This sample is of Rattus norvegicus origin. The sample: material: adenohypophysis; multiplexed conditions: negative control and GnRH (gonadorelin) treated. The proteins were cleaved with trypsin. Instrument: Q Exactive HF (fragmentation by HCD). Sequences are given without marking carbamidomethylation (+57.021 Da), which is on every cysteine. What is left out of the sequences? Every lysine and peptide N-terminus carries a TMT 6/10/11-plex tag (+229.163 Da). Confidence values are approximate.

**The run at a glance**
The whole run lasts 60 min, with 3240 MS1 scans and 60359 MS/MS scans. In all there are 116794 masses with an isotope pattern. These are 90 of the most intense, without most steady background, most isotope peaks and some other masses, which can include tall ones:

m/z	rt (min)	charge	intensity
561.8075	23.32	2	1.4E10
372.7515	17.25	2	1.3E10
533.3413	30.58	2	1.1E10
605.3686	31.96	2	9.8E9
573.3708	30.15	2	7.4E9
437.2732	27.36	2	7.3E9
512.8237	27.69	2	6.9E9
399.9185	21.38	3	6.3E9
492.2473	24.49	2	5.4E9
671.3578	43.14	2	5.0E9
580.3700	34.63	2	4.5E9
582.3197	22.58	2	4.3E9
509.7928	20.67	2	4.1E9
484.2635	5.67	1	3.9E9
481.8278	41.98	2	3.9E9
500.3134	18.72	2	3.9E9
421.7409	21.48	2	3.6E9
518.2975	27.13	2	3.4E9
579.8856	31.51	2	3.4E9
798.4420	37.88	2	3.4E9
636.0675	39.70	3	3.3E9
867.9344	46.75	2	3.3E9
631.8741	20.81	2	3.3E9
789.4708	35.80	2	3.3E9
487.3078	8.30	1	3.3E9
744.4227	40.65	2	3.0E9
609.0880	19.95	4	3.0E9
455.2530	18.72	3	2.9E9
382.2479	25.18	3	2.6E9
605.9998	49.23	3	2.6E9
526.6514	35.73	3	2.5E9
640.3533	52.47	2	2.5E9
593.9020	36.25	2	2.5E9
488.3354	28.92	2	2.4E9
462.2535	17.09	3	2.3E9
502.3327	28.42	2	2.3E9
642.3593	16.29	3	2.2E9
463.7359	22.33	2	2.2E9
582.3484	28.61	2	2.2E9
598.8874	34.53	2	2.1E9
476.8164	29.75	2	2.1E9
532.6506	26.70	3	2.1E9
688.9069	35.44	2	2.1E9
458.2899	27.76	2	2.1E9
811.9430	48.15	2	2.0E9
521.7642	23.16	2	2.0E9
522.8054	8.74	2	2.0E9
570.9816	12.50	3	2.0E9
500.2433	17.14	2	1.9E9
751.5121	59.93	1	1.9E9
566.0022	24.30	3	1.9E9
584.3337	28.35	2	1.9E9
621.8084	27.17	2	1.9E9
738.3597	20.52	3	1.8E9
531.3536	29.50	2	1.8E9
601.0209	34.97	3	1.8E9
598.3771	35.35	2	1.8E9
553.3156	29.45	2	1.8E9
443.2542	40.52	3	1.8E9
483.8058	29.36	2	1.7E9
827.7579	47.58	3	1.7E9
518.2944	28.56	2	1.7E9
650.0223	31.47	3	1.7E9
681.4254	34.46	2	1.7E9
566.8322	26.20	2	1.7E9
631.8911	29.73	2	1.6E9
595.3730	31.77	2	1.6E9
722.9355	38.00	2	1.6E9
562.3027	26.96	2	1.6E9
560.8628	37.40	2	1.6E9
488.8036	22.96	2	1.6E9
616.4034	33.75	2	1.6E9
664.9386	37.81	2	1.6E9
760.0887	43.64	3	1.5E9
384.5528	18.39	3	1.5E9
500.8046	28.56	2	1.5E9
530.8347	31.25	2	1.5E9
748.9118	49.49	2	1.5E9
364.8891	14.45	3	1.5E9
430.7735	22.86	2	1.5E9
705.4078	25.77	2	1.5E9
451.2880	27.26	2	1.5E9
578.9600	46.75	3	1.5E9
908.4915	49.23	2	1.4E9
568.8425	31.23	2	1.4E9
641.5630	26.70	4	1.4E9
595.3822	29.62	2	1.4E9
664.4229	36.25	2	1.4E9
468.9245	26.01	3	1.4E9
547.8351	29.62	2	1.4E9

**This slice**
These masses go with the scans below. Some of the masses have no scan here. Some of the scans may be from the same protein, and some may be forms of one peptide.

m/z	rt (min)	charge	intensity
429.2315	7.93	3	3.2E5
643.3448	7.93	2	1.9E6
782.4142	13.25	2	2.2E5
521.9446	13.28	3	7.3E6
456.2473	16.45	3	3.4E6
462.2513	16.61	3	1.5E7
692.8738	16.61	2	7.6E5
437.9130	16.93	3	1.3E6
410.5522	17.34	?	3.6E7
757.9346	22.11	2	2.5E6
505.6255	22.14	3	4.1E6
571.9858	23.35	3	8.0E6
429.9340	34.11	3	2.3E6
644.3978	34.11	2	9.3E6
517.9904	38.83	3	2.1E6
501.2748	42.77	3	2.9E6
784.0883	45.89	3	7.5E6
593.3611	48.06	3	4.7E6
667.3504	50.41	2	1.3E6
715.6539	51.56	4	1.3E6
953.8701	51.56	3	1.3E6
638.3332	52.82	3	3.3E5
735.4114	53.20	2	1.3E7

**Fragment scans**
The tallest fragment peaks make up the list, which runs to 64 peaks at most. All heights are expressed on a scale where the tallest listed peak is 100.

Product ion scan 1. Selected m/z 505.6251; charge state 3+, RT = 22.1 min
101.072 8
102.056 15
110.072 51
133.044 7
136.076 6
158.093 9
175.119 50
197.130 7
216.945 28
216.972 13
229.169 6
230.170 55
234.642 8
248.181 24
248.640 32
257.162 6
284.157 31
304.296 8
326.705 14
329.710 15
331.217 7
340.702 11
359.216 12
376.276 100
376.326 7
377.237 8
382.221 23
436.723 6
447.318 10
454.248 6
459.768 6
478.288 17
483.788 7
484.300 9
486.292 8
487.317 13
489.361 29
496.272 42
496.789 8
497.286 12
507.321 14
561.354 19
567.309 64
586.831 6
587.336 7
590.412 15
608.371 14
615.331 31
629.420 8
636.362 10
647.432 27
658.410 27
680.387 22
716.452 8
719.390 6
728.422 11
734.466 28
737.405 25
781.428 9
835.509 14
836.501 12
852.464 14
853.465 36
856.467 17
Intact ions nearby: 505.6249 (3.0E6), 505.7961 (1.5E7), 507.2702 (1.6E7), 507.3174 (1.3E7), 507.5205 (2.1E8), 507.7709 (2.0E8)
Peak labels:
  376.276 y1
  561.354 y3
  658.410 y4
  329.710 y4++
  486.292 b3
  615.331 b4
  728.422 b5
  487.317 y2-NH3
  587.336 a4
  101.072 imm. Q
  102.056 imm. E
  230.170 whole tag
Rank 1: AGQELEPGQK (98%)
Source protein: Programmed cell death 11 (Pdcd11, A0A8I6AB17)
Further peaks fit a co-eluting peptide: EHALTSGTIK, charge 3, m/z 505.64; its peaks: y2 489.361, b2 496.272, b3 567.309, y3 590.412, y4 647.432, y5 734.466, y6 835.509

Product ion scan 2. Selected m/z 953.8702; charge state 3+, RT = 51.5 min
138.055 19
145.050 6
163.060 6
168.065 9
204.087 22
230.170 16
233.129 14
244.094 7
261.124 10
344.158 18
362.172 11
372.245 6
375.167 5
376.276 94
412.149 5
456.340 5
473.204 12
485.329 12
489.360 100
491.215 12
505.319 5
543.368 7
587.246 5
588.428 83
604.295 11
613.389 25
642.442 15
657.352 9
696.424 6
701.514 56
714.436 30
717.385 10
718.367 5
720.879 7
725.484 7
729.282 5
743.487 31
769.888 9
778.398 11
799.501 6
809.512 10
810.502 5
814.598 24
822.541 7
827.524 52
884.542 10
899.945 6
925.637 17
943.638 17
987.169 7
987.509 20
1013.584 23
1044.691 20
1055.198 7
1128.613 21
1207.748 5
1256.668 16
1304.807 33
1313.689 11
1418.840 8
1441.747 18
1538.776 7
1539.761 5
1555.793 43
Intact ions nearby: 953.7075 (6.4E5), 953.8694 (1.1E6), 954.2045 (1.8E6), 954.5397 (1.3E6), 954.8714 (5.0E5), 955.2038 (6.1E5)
Peak labels:
  376.276 y1
  489.360 y2
  588.428 y3
  701.514 y4
  814.598 y5
  943.638 y6
  1044.691 y7
  1207.748 y8
  1304.807 y9
  1418.840 y10
  372.245 b2
  485.329 b3
  613.389 b4
  714.436 b5
  827.524 b6
  884.542 b7
  1013.584 b8
  1128.613 b9
  1256.668 b10
  1313.689 b11
  1441.747 b12
  1555.793 b13
  925.637 y6-H2O
  696.424 b5-H2O
  809.512 b6-H2O
  810.502 b6-NH3
  1538.776 b13-NH3
  233.129 internal PY-CO
  244.094 internal DQ
  261.124 internal PY
  344.158 internal PYT-H2O
  362.172 internal PYT
  375.167 internal NPY
  491.215 internal PYTE
  604.295 internal PYTEL
  717.385 internal PYTELL
  230.170 whole tag
Rank 1: AALQTIGEDQGQNPYTELLVLK (99%)
Source protein: WD repeat-containing protein 41 (Wdr41, B2RYI7)

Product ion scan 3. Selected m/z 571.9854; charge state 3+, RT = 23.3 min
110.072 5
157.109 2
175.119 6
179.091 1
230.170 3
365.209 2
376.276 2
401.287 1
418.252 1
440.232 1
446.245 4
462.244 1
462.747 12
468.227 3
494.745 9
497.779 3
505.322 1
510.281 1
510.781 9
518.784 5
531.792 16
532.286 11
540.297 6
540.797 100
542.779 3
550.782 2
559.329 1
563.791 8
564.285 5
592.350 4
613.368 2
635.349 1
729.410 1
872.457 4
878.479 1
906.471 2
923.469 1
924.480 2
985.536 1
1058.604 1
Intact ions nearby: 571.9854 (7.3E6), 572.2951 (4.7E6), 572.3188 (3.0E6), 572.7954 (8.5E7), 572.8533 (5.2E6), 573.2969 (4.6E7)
Peak labels:
  376.276 y1
  505.322 y2
  592.350 y3
  729.410 y4
  365.209 y4++
  559.329 b3
  872.457 b6
  985.536 b7
  110.072 imm. H
  230.170 whole tag
Rank 1: VETPTDIHSEK (90%)
Source protein: Ankyrin 2 (Ank2, F1M5N3)

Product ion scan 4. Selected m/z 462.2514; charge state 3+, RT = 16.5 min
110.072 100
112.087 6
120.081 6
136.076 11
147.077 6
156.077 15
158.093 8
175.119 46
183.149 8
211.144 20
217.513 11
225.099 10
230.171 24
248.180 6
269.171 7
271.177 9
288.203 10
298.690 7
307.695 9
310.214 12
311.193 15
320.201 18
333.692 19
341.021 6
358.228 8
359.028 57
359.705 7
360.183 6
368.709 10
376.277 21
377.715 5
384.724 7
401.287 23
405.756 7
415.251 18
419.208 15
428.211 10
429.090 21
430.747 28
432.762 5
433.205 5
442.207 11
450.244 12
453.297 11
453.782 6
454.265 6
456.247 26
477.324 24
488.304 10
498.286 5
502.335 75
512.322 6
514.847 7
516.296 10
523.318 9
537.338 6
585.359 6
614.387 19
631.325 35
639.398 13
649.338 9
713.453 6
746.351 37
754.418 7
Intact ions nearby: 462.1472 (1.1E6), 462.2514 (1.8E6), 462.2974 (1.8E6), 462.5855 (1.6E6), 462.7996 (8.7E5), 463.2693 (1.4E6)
Peak labels:
  175.119 y1
  288.203 y2
  401.287 y3
  502.335 y4
  639.398 y5
  320.201 y5++
  754.418 y6
  377.715 y6++
  358.228 b2
  415.251 b3
  516.296 b4
  631.325 b5
  746.351 b6
  442.207 b7++
  158.093 y1-NH3
  271.177 y2-NH3
  311.193 y5-H2O++
  368.709 y6-H2O++
  498.286 b4-H2O
  433.205 b7-H2O++
  488.304 a4
  456.247 p-H2O+++
  110.072 imm. H
  112.087 imm. R-NH3
  230.171 whole tag
Rank 1: GAGTDDHTLIR (99%)
Source protein: Annexin A5 (Anxa5, P14668)

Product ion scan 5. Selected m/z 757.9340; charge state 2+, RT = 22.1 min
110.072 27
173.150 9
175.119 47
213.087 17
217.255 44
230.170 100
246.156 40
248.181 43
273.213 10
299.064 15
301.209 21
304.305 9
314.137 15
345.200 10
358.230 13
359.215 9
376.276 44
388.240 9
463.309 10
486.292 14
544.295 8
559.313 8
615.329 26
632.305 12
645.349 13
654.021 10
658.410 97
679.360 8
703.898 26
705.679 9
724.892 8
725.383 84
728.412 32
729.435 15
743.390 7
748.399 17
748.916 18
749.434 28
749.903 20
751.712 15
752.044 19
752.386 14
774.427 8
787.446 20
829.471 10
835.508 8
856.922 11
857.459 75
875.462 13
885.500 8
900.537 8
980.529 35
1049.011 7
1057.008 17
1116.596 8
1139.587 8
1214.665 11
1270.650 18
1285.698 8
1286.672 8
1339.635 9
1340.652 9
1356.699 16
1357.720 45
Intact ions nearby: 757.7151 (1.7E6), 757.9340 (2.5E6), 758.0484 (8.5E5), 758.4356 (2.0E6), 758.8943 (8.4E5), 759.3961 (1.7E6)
Same neutral mass as scan 1, in a different charge state and at about the same time. The peaks in common include that scan's b3, b4, b5, y1 and y4.
Peak labels:
  376.276 y1
  658.410 y4
  787.446 y5
  900.537 y6
  1214.665 y9
  301.209 b1
  358.230 b2
  486.292 b3
  615.329 b4
  728.412 b5
  857.459 b6
  1139.587 b9
  273.213 a1
  748.916 p-H2O++
  749.434 p-NH3++
  230.170 whole tag
Rank 1: AGQELEPGQK (99%)
Source protein: Programmed cell death 11 (Pdcd11, A0A8I6AB17)

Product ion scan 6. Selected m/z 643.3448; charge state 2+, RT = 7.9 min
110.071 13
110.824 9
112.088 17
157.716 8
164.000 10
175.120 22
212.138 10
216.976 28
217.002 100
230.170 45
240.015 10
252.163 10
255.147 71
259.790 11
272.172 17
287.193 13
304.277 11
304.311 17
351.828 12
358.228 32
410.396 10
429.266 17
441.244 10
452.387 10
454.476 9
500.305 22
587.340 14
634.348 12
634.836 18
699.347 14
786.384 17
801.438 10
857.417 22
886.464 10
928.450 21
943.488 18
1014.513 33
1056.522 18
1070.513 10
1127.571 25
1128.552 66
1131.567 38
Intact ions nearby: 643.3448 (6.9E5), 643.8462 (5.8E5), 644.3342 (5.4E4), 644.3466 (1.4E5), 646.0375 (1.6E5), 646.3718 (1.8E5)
Peak labels:
  175.120 y1
  272.172 y2
  699.347 y8
  786.384 y9
  857.417 y10
  928.450 y11
  287.193 b1
  358.228 b2
  429.266 b3
  500.305 b4
  587.340 b5
  886.464 b9
  943.488 b10
  1014.513 b11
  255.147 y2-NH3
  634.348 p-H2O++
  634.836 p-NH3++
  112.088 imm. R-NH3
  230.170 whole tag
Rank 1: GAAASGGQGGAPR (99%)
Source protein: Tubby protein homolog (Tub, O88808)

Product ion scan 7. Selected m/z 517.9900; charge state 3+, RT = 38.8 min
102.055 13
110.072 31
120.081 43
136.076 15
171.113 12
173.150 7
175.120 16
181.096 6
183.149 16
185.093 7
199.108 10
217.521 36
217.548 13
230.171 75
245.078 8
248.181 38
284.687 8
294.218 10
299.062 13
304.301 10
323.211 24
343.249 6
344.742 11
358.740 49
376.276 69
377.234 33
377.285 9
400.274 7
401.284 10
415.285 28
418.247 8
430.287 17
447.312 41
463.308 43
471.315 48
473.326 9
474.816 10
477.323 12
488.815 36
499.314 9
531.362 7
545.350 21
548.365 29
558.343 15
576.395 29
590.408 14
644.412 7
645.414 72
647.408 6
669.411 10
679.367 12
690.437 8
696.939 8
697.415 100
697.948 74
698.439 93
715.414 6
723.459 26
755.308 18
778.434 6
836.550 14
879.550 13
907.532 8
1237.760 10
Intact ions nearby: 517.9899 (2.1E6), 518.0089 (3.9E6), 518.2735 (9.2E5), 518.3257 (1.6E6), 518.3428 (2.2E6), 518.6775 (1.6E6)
Peak labels:
  376.276 y1
  447.312 y2
  548.365 y3
  645.414 y4
  323.211 y4++
  400.274 b2
  471.315 b3
  697.415 b5
  907.532 b7
  430.287 y2-NH3
  669.411 a5
  879.550 a7
  102.055 imm. E
  230.171 whole tag
Rank 1: GLAPEPLPTAK (99%)
Source protein: Ankyrin 2 (Ank2, F1M5N3)

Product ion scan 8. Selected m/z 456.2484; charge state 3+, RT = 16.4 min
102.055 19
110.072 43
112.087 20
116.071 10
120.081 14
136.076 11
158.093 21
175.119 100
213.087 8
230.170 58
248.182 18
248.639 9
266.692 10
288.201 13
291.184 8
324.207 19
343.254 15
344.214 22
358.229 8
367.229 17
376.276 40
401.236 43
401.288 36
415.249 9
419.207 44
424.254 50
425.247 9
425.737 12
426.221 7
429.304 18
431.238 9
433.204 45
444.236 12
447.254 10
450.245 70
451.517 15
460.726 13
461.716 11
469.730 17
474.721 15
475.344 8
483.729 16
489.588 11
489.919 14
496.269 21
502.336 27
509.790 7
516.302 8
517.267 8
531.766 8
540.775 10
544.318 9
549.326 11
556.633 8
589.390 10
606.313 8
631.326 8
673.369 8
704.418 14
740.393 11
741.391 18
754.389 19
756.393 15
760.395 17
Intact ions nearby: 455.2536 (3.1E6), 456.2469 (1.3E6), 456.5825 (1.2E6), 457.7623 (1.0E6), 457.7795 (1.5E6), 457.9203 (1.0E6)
Relative to scan 4, the neutral mass is about 18.01 Da lighter. Shared peaks include scan 4's b2, b3, b4, b5, y1, y2, y3 and y4. Moved by the same mass, divided by the ion's charge: that scan's b7++ to 433.204.
Peak labels:
  175.119 y1
  288.201 y2
  401.288 y3
  502.336 y4
  426.221 y7++
  540.775 y10++
  358.229 b2
  415.249 b3
  516.302 b4
  631.326 b5
  433.204 b7++
  483.729 b8++
  158.093 y1-NH3
  531.766 y10-H2O++
  474.721 b8-H2O++
  450.245 p-H2O+++
  110.072 imm. H
  112.087 imm. R-NH3
  230.170 whole tag
Rank 1: GAGTDD[Dehydrated]HTLIR (75%); alternatively GAGTD[Dehydrated]DHTLIR (10%)
The site of the modification is ambiguous.
Source protein: Annexin A5 (Anxa5, P14668)

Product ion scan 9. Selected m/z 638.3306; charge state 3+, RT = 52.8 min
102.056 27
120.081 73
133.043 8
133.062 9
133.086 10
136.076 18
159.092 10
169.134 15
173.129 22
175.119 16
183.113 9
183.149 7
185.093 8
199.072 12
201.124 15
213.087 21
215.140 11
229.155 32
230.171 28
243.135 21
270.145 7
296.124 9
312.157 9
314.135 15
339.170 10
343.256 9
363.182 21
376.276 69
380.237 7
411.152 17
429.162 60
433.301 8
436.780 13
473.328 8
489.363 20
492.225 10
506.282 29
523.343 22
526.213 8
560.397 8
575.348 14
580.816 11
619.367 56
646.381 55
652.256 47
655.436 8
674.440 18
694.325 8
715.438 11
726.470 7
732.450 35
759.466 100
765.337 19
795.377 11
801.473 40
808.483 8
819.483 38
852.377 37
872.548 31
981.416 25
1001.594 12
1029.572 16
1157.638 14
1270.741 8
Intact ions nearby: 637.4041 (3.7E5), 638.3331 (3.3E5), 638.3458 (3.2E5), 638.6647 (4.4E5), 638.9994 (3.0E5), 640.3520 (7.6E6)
Peak labels:
  175.119 y1
  363.182 y3
  492.225 y4
  652.256 y5
  765.337 y6
  852.377 y7
  981.416 y8
  506.282 b2
  619.367 b3
  732.450 b4
  819.483 b5
  801.473 b5-H2O
  102.056 imm. E
  120.081 imm. F
  133.043 imm. C(cam)
  230.171 whole tag
Rank 1: FEILSLESLCEGMR (99%)
Source protein: Programmed cell death 11 (Pdcd11, A0A8I6AB17)
Further peaks fit a co-eluting peptide: ILAQATSDLVNAIK, charge 3, m/z 639.06; its peaks: y1 376.276, y2 489.363, y3 560.397, b4 655.436, y4 674.440, b5 726.470

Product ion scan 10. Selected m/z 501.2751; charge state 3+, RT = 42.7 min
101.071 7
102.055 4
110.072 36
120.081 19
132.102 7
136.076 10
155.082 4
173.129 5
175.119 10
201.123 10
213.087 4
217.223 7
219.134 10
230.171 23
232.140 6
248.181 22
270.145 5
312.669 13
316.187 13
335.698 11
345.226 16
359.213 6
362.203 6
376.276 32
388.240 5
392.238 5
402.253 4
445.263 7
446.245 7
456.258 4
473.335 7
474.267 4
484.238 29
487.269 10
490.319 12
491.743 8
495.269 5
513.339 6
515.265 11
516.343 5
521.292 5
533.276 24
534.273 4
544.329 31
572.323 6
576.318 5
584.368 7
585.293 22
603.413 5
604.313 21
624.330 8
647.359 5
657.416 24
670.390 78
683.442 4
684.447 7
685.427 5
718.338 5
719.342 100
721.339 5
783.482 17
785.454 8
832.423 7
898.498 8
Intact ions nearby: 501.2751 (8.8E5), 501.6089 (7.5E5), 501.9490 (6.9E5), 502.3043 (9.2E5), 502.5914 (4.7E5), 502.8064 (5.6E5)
Peak labels:
  175.119 y1
  604.313 y6
  719.342 y7
  832.423 y8
  670.390 b4
  783.482 b5
  898.498 b6
  495.269 p-H2O+++
  102.055 imm. E
  230.171 whole tag
Rank 1: TLEPLDTEGAAR (75%)
Source protein: Histone deacetylase 7 (Hdac7, Q99P96), if the peptide is right

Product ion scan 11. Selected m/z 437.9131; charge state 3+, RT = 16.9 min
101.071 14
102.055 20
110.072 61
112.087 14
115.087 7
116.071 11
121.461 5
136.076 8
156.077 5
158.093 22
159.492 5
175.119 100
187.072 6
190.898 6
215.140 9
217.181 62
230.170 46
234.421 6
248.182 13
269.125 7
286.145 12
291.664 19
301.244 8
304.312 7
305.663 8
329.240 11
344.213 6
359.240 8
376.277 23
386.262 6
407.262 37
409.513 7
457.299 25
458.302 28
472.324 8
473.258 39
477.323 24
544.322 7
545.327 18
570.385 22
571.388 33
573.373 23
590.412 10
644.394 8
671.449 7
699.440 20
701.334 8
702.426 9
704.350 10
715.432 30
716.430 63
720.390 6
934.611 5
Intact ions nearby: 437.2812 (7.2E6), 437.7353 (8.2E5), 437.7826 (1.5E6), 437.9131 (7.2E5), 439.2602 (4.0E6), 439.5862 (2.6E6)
Peak labels:
  175.119 y1
  359.240 y3
  472.324 y4
  573.373 y5
  702.426 y6
  344.213 b1
  473.258 b2
  305.663 b3++
  158.093 y1-NH3
  102.055 imm. E
  110.072 imm. H
  112.087 imm. R-NH3
  230.170 whole tag
Rank 1: NEHETLLAR (99%)
Source protein: Tubby protein homolog (Tub, O88808)

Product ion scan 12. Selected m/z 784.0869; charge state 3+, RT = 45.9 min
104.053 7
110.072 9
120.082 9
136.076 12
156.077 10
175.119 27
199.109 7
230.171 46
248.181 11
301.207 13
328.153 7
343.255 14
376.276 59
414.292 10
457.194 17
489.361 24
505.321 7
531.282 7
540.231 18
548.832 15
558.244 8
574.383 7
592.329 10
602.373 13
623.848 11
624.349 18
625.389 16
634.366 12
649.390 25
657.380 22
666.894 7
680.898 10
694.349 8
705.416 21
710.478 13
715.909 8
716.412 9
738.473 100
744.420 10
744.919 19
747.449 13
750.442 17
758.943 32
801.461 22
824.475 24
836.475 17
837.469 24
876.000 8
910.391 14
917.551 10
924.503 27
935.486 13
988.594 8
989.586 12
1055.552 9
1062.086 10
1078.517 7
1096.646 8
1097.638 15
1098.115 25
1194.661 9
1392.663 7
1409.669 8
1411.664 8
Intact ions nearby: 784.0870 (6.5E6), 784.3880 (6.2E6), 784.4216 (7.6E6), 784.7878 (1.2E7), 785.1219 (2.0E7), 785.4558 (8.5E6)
Peak labels:
  376.276 y1
  489.361 y2
  649.390 y3
  750.442 y4
  837.469 y5
  924.503 y6
  1055.552 y7
  343.255 b1
  625.389 b4
  738.473 b5
  1194.661 b9
  710.478 a5
  328.153 internal PTE
  457.194 internal PTEE
  558.244 internal PTEET
  104.053 imm. M
  230.171 whole tag
Rank 1: LPQGLPTEETMSSTCLK (99%)
Source protein: Large ribosomal subunit protein uL30m (Mrpl30, P0C2C1)
Further peaks fit a co-eluting peptide: LKDSCPSIAGIIEEK, charge 3, m/z 783.12; its peaks: y2 505.321, y3 634.366, y4 747.449, y6 917.551, y7 988.594

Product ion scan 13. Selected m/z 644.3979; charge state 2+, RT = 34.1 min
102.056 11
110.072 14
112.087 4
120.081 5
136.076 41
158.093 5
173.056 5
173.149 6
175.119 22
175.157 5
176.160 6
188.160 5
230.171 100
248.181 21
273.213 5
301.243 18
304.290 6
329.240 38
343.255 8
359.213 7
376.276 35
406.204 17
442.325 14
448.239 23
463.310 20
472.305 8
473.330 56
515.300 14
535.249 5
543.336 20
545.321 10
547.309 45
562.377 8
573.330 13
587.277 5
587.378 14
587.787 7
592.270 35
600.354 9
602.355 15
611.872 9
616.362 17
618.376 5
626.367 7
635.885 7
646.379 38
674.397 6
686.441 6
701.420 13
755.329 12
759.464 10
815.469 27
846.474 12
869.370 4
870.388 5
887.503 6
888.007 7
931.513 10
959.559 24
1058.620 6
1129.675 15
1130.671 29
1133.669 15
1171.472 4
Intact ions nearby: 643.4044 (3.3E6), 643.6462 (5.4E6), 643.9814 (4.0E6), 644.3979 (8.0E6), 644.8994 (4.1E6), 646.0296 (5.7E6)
Peak labels:
  376.276 y1
  473.330 y2
  587.378 y3
  686.441 y4
  846.474 y5
  959.559 y6
  329.240 b1
  442.325 b2
  602.355 b3
  701.420 b4
  815.469 b5
  301.243 a1
  635.885 p-NH3++
  230.171 whole tag
Rank 1: VLCVNPK (99%)
Source protein: Programmed cell death 11 (Pdcd11, A0A8I6AB17)

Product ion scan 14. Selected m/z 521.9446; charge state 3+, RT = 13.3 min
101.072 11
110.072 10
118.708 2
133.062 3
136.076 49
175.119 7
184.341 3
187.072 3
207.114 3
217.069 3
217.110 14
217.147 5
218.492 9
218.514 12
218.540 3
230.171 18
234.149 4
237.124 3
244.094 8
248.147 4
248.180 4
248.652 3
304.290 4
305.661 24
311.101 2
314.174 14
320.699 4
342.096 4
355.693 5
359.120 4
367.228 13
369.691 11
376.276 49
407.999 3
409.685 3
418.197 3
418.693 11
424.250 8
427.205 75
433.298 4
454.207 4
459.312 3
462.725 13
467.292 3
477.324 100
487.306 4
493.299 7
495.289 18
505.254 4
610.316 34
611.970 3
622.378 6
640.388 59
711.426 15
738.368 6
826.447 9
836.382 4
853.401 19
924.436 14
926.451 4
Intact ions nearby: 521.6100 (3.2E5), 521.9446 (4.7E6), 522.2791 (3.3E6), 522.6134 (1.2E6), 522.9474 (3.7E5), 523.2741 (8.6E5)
Peak labels:
  376.276 y1
  477.324 y2
  640.388 y3
  320.699 y3++
  711.426 y4
  826.447 y5
  367.228 b1
  424.250 b2
  495.289 b3
  248.147 b3++
  610.316 b4
  305.661 b4++
  738.368 b5
  369.691 b5++
  853.401 b6
  427.205 b6++
  924.436 b7
  462.725 b7++
  459.312 y2-H2O
  622.378 y3-H2O
  836.382 b6-NH3
  418.197 b6-H2O++
  418.693 b6-NH3++
  454.207 b7-NH3++
  467.292 a3
  187.072 internal AD
  244.094 internal DQ
  359.120 internal DQD
  101.072 imm. Q
  110.072 imm. H
  136.076 imm. Y
  230.171 whole tag
Rank 1: HGADQDAYTK (99%)
Source protein: Ankyrin 2 (Ank2, F1M5N3)

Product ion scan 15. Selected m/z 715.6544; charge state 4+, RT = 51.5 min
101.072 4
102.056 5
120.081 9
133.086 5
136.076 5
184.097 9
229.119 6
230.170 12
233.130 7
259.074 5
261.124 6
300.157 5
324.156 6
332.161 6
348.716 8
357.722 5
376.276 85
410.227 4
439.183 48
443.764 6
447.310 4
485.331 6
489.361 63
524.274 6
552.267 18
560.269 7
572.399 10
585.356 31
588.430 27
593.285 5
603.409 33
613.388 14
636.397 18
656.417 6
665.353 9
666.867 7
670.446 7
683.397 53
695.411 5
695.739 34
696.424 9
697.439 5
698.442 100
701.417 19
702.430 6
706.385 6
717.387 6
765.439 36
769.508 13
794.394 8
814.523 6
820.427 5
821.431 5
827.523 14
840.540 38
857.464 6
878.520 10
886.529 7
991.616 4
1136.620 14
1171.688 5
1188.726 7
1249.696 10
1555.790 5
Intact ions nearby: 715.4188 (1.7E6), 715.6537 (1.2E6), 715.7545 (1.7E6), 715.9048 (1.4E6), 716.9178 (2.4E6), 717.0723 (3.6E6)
The same neutral mass as scan 2, at another charge and at about the same time. Recurring here: scan 2's b3, b4, b6, b13, y1, y2 and y3.
Peak labels:
  376.276 y1
  489.361 y2
  588.430 y3
  485.331 b3
  613.388 b4
  827.523 b6
  1555.790 b13
  701.417 y10-NH3++
  765.439 y11-NH3++
  696.424 b5-H2O
  300.157 internal IGE
  717.387 internal PYTELL
  101.072 imm. Q
  102.056 imm. E
  136.076 imm. Y
  230.170 whole tag
Rank 1: AALQTIGEDQGQNPYTELLVLK (90%)
Source protein: WD repeat-containing protein 41 (Wdr41, B2RYI7)

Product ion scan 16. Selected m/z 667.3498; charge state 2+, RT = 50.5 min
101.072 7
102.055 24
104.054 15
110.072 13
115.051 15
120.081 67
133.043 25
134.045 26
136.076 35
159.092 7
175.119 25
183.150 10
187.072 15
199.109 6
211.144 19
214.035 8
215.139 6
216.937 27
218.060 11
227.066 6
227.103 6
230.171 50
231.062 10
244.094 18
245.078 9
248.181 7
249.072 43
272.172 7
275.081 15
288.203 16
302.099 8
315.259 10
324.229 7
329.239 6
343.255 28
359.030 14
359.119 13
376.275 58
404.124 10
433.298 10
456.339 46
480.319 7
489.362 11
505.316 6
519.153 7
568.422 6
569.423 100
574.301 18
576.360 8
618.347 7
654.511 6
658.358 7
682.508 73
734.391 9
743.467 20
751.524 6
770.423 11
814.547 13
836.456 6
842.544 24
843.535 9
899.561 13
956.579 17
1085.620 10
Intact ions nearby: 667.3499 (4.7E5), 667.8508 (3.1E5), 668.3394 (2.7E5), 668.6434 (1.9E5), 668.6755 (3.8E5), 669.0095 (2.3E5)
Peak labels:
  134.045 y1
  249.072 y2
  343.255 b1
  456.339 b2
  569.423 b3
  682.508 b4
  842.544 b5
  899.561 b6
  956.579 b7
  1085.620 b8
  231.062 y2-H2O
  315.259 a1
  654.511 a4
  814.547 a5
  244.094 internal GGE
  275.081 internal CGG
  302.099 internal GED
  359.119 internal GGED
  404.124 internal CGGE
  102.055 imm. E
  133.043 imm. C(cam)
  230.171 whole tag
Rank 1: LLLLCGGEDD (99%)
Source protein: Annexin A5 (Anxa5, P14668)

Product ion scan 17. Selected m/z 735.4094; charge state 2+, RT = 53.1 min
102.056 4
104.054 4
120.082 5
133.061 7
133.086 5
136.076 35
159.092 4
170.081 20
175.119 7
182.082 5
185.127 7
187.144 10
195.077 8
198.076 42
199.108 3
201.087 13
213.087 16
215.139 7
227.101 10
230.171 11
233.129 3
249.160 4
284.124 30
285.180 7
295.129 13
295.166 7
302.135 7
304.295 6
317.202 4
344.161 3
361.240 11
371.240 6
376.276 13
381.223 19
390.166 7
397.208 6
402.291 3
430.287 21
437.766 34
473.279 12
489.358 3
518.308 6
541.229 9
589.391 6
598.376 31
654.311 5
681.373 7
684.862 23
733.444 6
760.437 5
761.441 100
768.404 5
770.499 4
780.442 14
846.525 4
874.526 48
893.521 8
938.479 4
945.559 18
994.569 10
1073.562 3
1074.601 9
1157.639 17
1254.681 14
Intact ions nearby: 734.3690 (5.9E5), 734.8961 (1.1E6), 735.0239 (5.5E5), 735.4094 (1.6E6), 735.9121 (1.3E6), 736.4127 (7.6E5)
Peak labels:
  182.082 y1
  295.166 y2
  317.202 b1
  430.287 b2
  598.376 b4
  761.441 b5
  874.526 b6
  945.559 b7
  1074.601 b8
  1157.639 b9-H2O
  402.291 a2
  733.444 a5
  846.525 a6
  284.124 internal AET-H2O
  302.135 internal AET
  102.056 imm. E
  136.076 imm. Y
  230.171 whole tag
Rank 1: SIPAYLAETLY (99%)
Source protein: Annexin A5 (Anxa5, P14668)

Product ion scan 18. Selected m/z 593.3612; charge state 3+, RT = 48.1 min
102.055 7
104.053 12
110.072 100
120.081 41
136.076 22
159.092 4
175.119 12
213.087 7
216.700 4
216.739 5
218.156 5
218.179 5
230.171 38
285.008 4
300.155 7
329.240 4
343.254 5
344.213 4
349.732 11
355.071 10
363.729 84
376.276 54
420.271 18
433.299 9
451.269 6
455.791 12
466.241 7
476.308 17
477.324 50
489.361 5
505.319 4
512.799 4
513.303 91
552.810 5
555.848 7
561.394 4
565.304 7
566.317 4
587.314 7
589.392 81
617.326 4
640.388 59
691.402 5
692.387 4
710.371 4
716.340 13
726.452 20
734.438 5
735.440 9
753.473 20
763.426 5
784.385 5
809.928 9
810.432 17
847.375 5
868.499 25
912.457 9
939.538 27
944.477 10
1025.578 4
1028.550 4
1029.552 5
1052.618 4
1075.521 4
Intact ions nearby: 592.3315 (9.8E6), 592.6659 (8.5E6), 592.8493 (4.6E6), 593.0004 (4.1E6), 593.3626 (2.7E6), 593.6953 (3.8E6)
Peak labels:
  376.276 y1
  477.324 y2
  640.388 y3
  753.473 y4
  868.499 y5
  939.538 y6
  1052.618 y7
  329.240 b1
  476.308 b2
  589.392 b3
  726.452 b4
  363.729 b4++
  420.271 b5++
  455.791 b6++
  513.303 b7++
  561.394 a3
  300.155 internal LAD
  110.072 imm. H
  120.081 imm. F
  136.076 imm. Y
  230.171 whole tag
Rank 1: VFLHLADIYTK (99%)
Source protein: Programmed cell death 11 (Pdcd11, A0A8I6AB17)

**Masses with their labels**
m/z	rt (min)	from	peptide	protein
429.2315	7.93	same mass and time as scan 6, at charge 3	GAAASGGQGGAPR	Tub
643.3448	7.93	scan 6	GAAASGGQGGAPR	Tub
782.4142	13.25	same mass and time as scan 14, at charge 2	HGADQDAYTK	Ank2
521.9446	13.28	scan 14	HGADQDAYTK	Ank2
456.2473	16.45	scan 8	GAGTDD[Dehydrated]HTLIR (site uncertain)	Anxa5
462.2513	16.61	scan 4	GAGTDDHTLIR	Anxa5
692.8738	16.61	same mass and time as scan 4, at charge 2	GAGTDDHTLIR	Anxa5
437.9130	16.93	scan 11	NEHETLLAR	Tub
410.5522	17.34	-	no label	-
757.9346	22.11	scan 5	AGQELEPGQK	Pdcd11
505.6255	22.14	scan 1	AGQELEPGQK	Pdcd11
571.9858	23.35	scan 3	VETPTDIHSEK	Ank2
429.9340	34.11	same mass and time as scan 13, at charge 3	VLCVNPK	Pdcd11
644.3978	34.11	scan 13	VLCVNPK	Pdcd11
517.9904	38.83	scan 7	GLAPEPLPTAK	Ank2
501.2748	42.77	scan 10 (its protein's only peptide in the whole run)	TLEPLDTEGAAR (uncertain)	Hdac7, if the peptide is right (rests on one peptide)
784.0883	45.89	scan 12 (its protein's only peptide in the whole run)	LPQGLPTEETMSSTCLK	Mrpl30 (rests on one peptide)
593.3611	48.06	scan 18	VFLHLADIYTK	Pdcd11
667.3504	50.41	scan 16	LLLLCGGEDD	Anxa5
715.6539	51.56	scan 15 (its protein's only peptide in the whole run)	AALQTIGEDQGQNPYTELLVLK	Wdr41 (rests on one peptide)
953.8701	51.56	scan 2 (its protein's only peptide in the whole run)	AALQTIGEDQGQNPYTELLVLK	Wdr41 (rests on one peptide)
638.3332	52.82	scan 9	FEILSLESLCEGMR	Pdcd11
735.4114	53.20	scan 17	SIPAYLAETLY	Anxa5

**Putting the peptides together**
- Scans 1, 5, 9, 13 and 18: 4 peptides of Programmed cell death 11 (Pdcd11, A0A8I6AB17). These scans cover residues 72-85, 882-891, 1386-1392 and 1615-1625 of its 1794 residues.
- Scans 3, 7 and 14: 3 peptides of Ankyrin 2 (Ank2, F1M5N3). These scans cover residues 713-722, 1705-1715 and 2232-2242 of its 4017 residues.
- Scans 4, 8, 16 and 17: 3 peptides of Annexin A5 (Anxa5, P14668). These scans cover residues 244-254, 259-269 and 310-319 of its 319 residues.
- Scans 6 and 11: 2 peptides of Tubby protein homolog (Tub, O88808). These scans cover residues 112-124 and 404-412 of its 505 residues.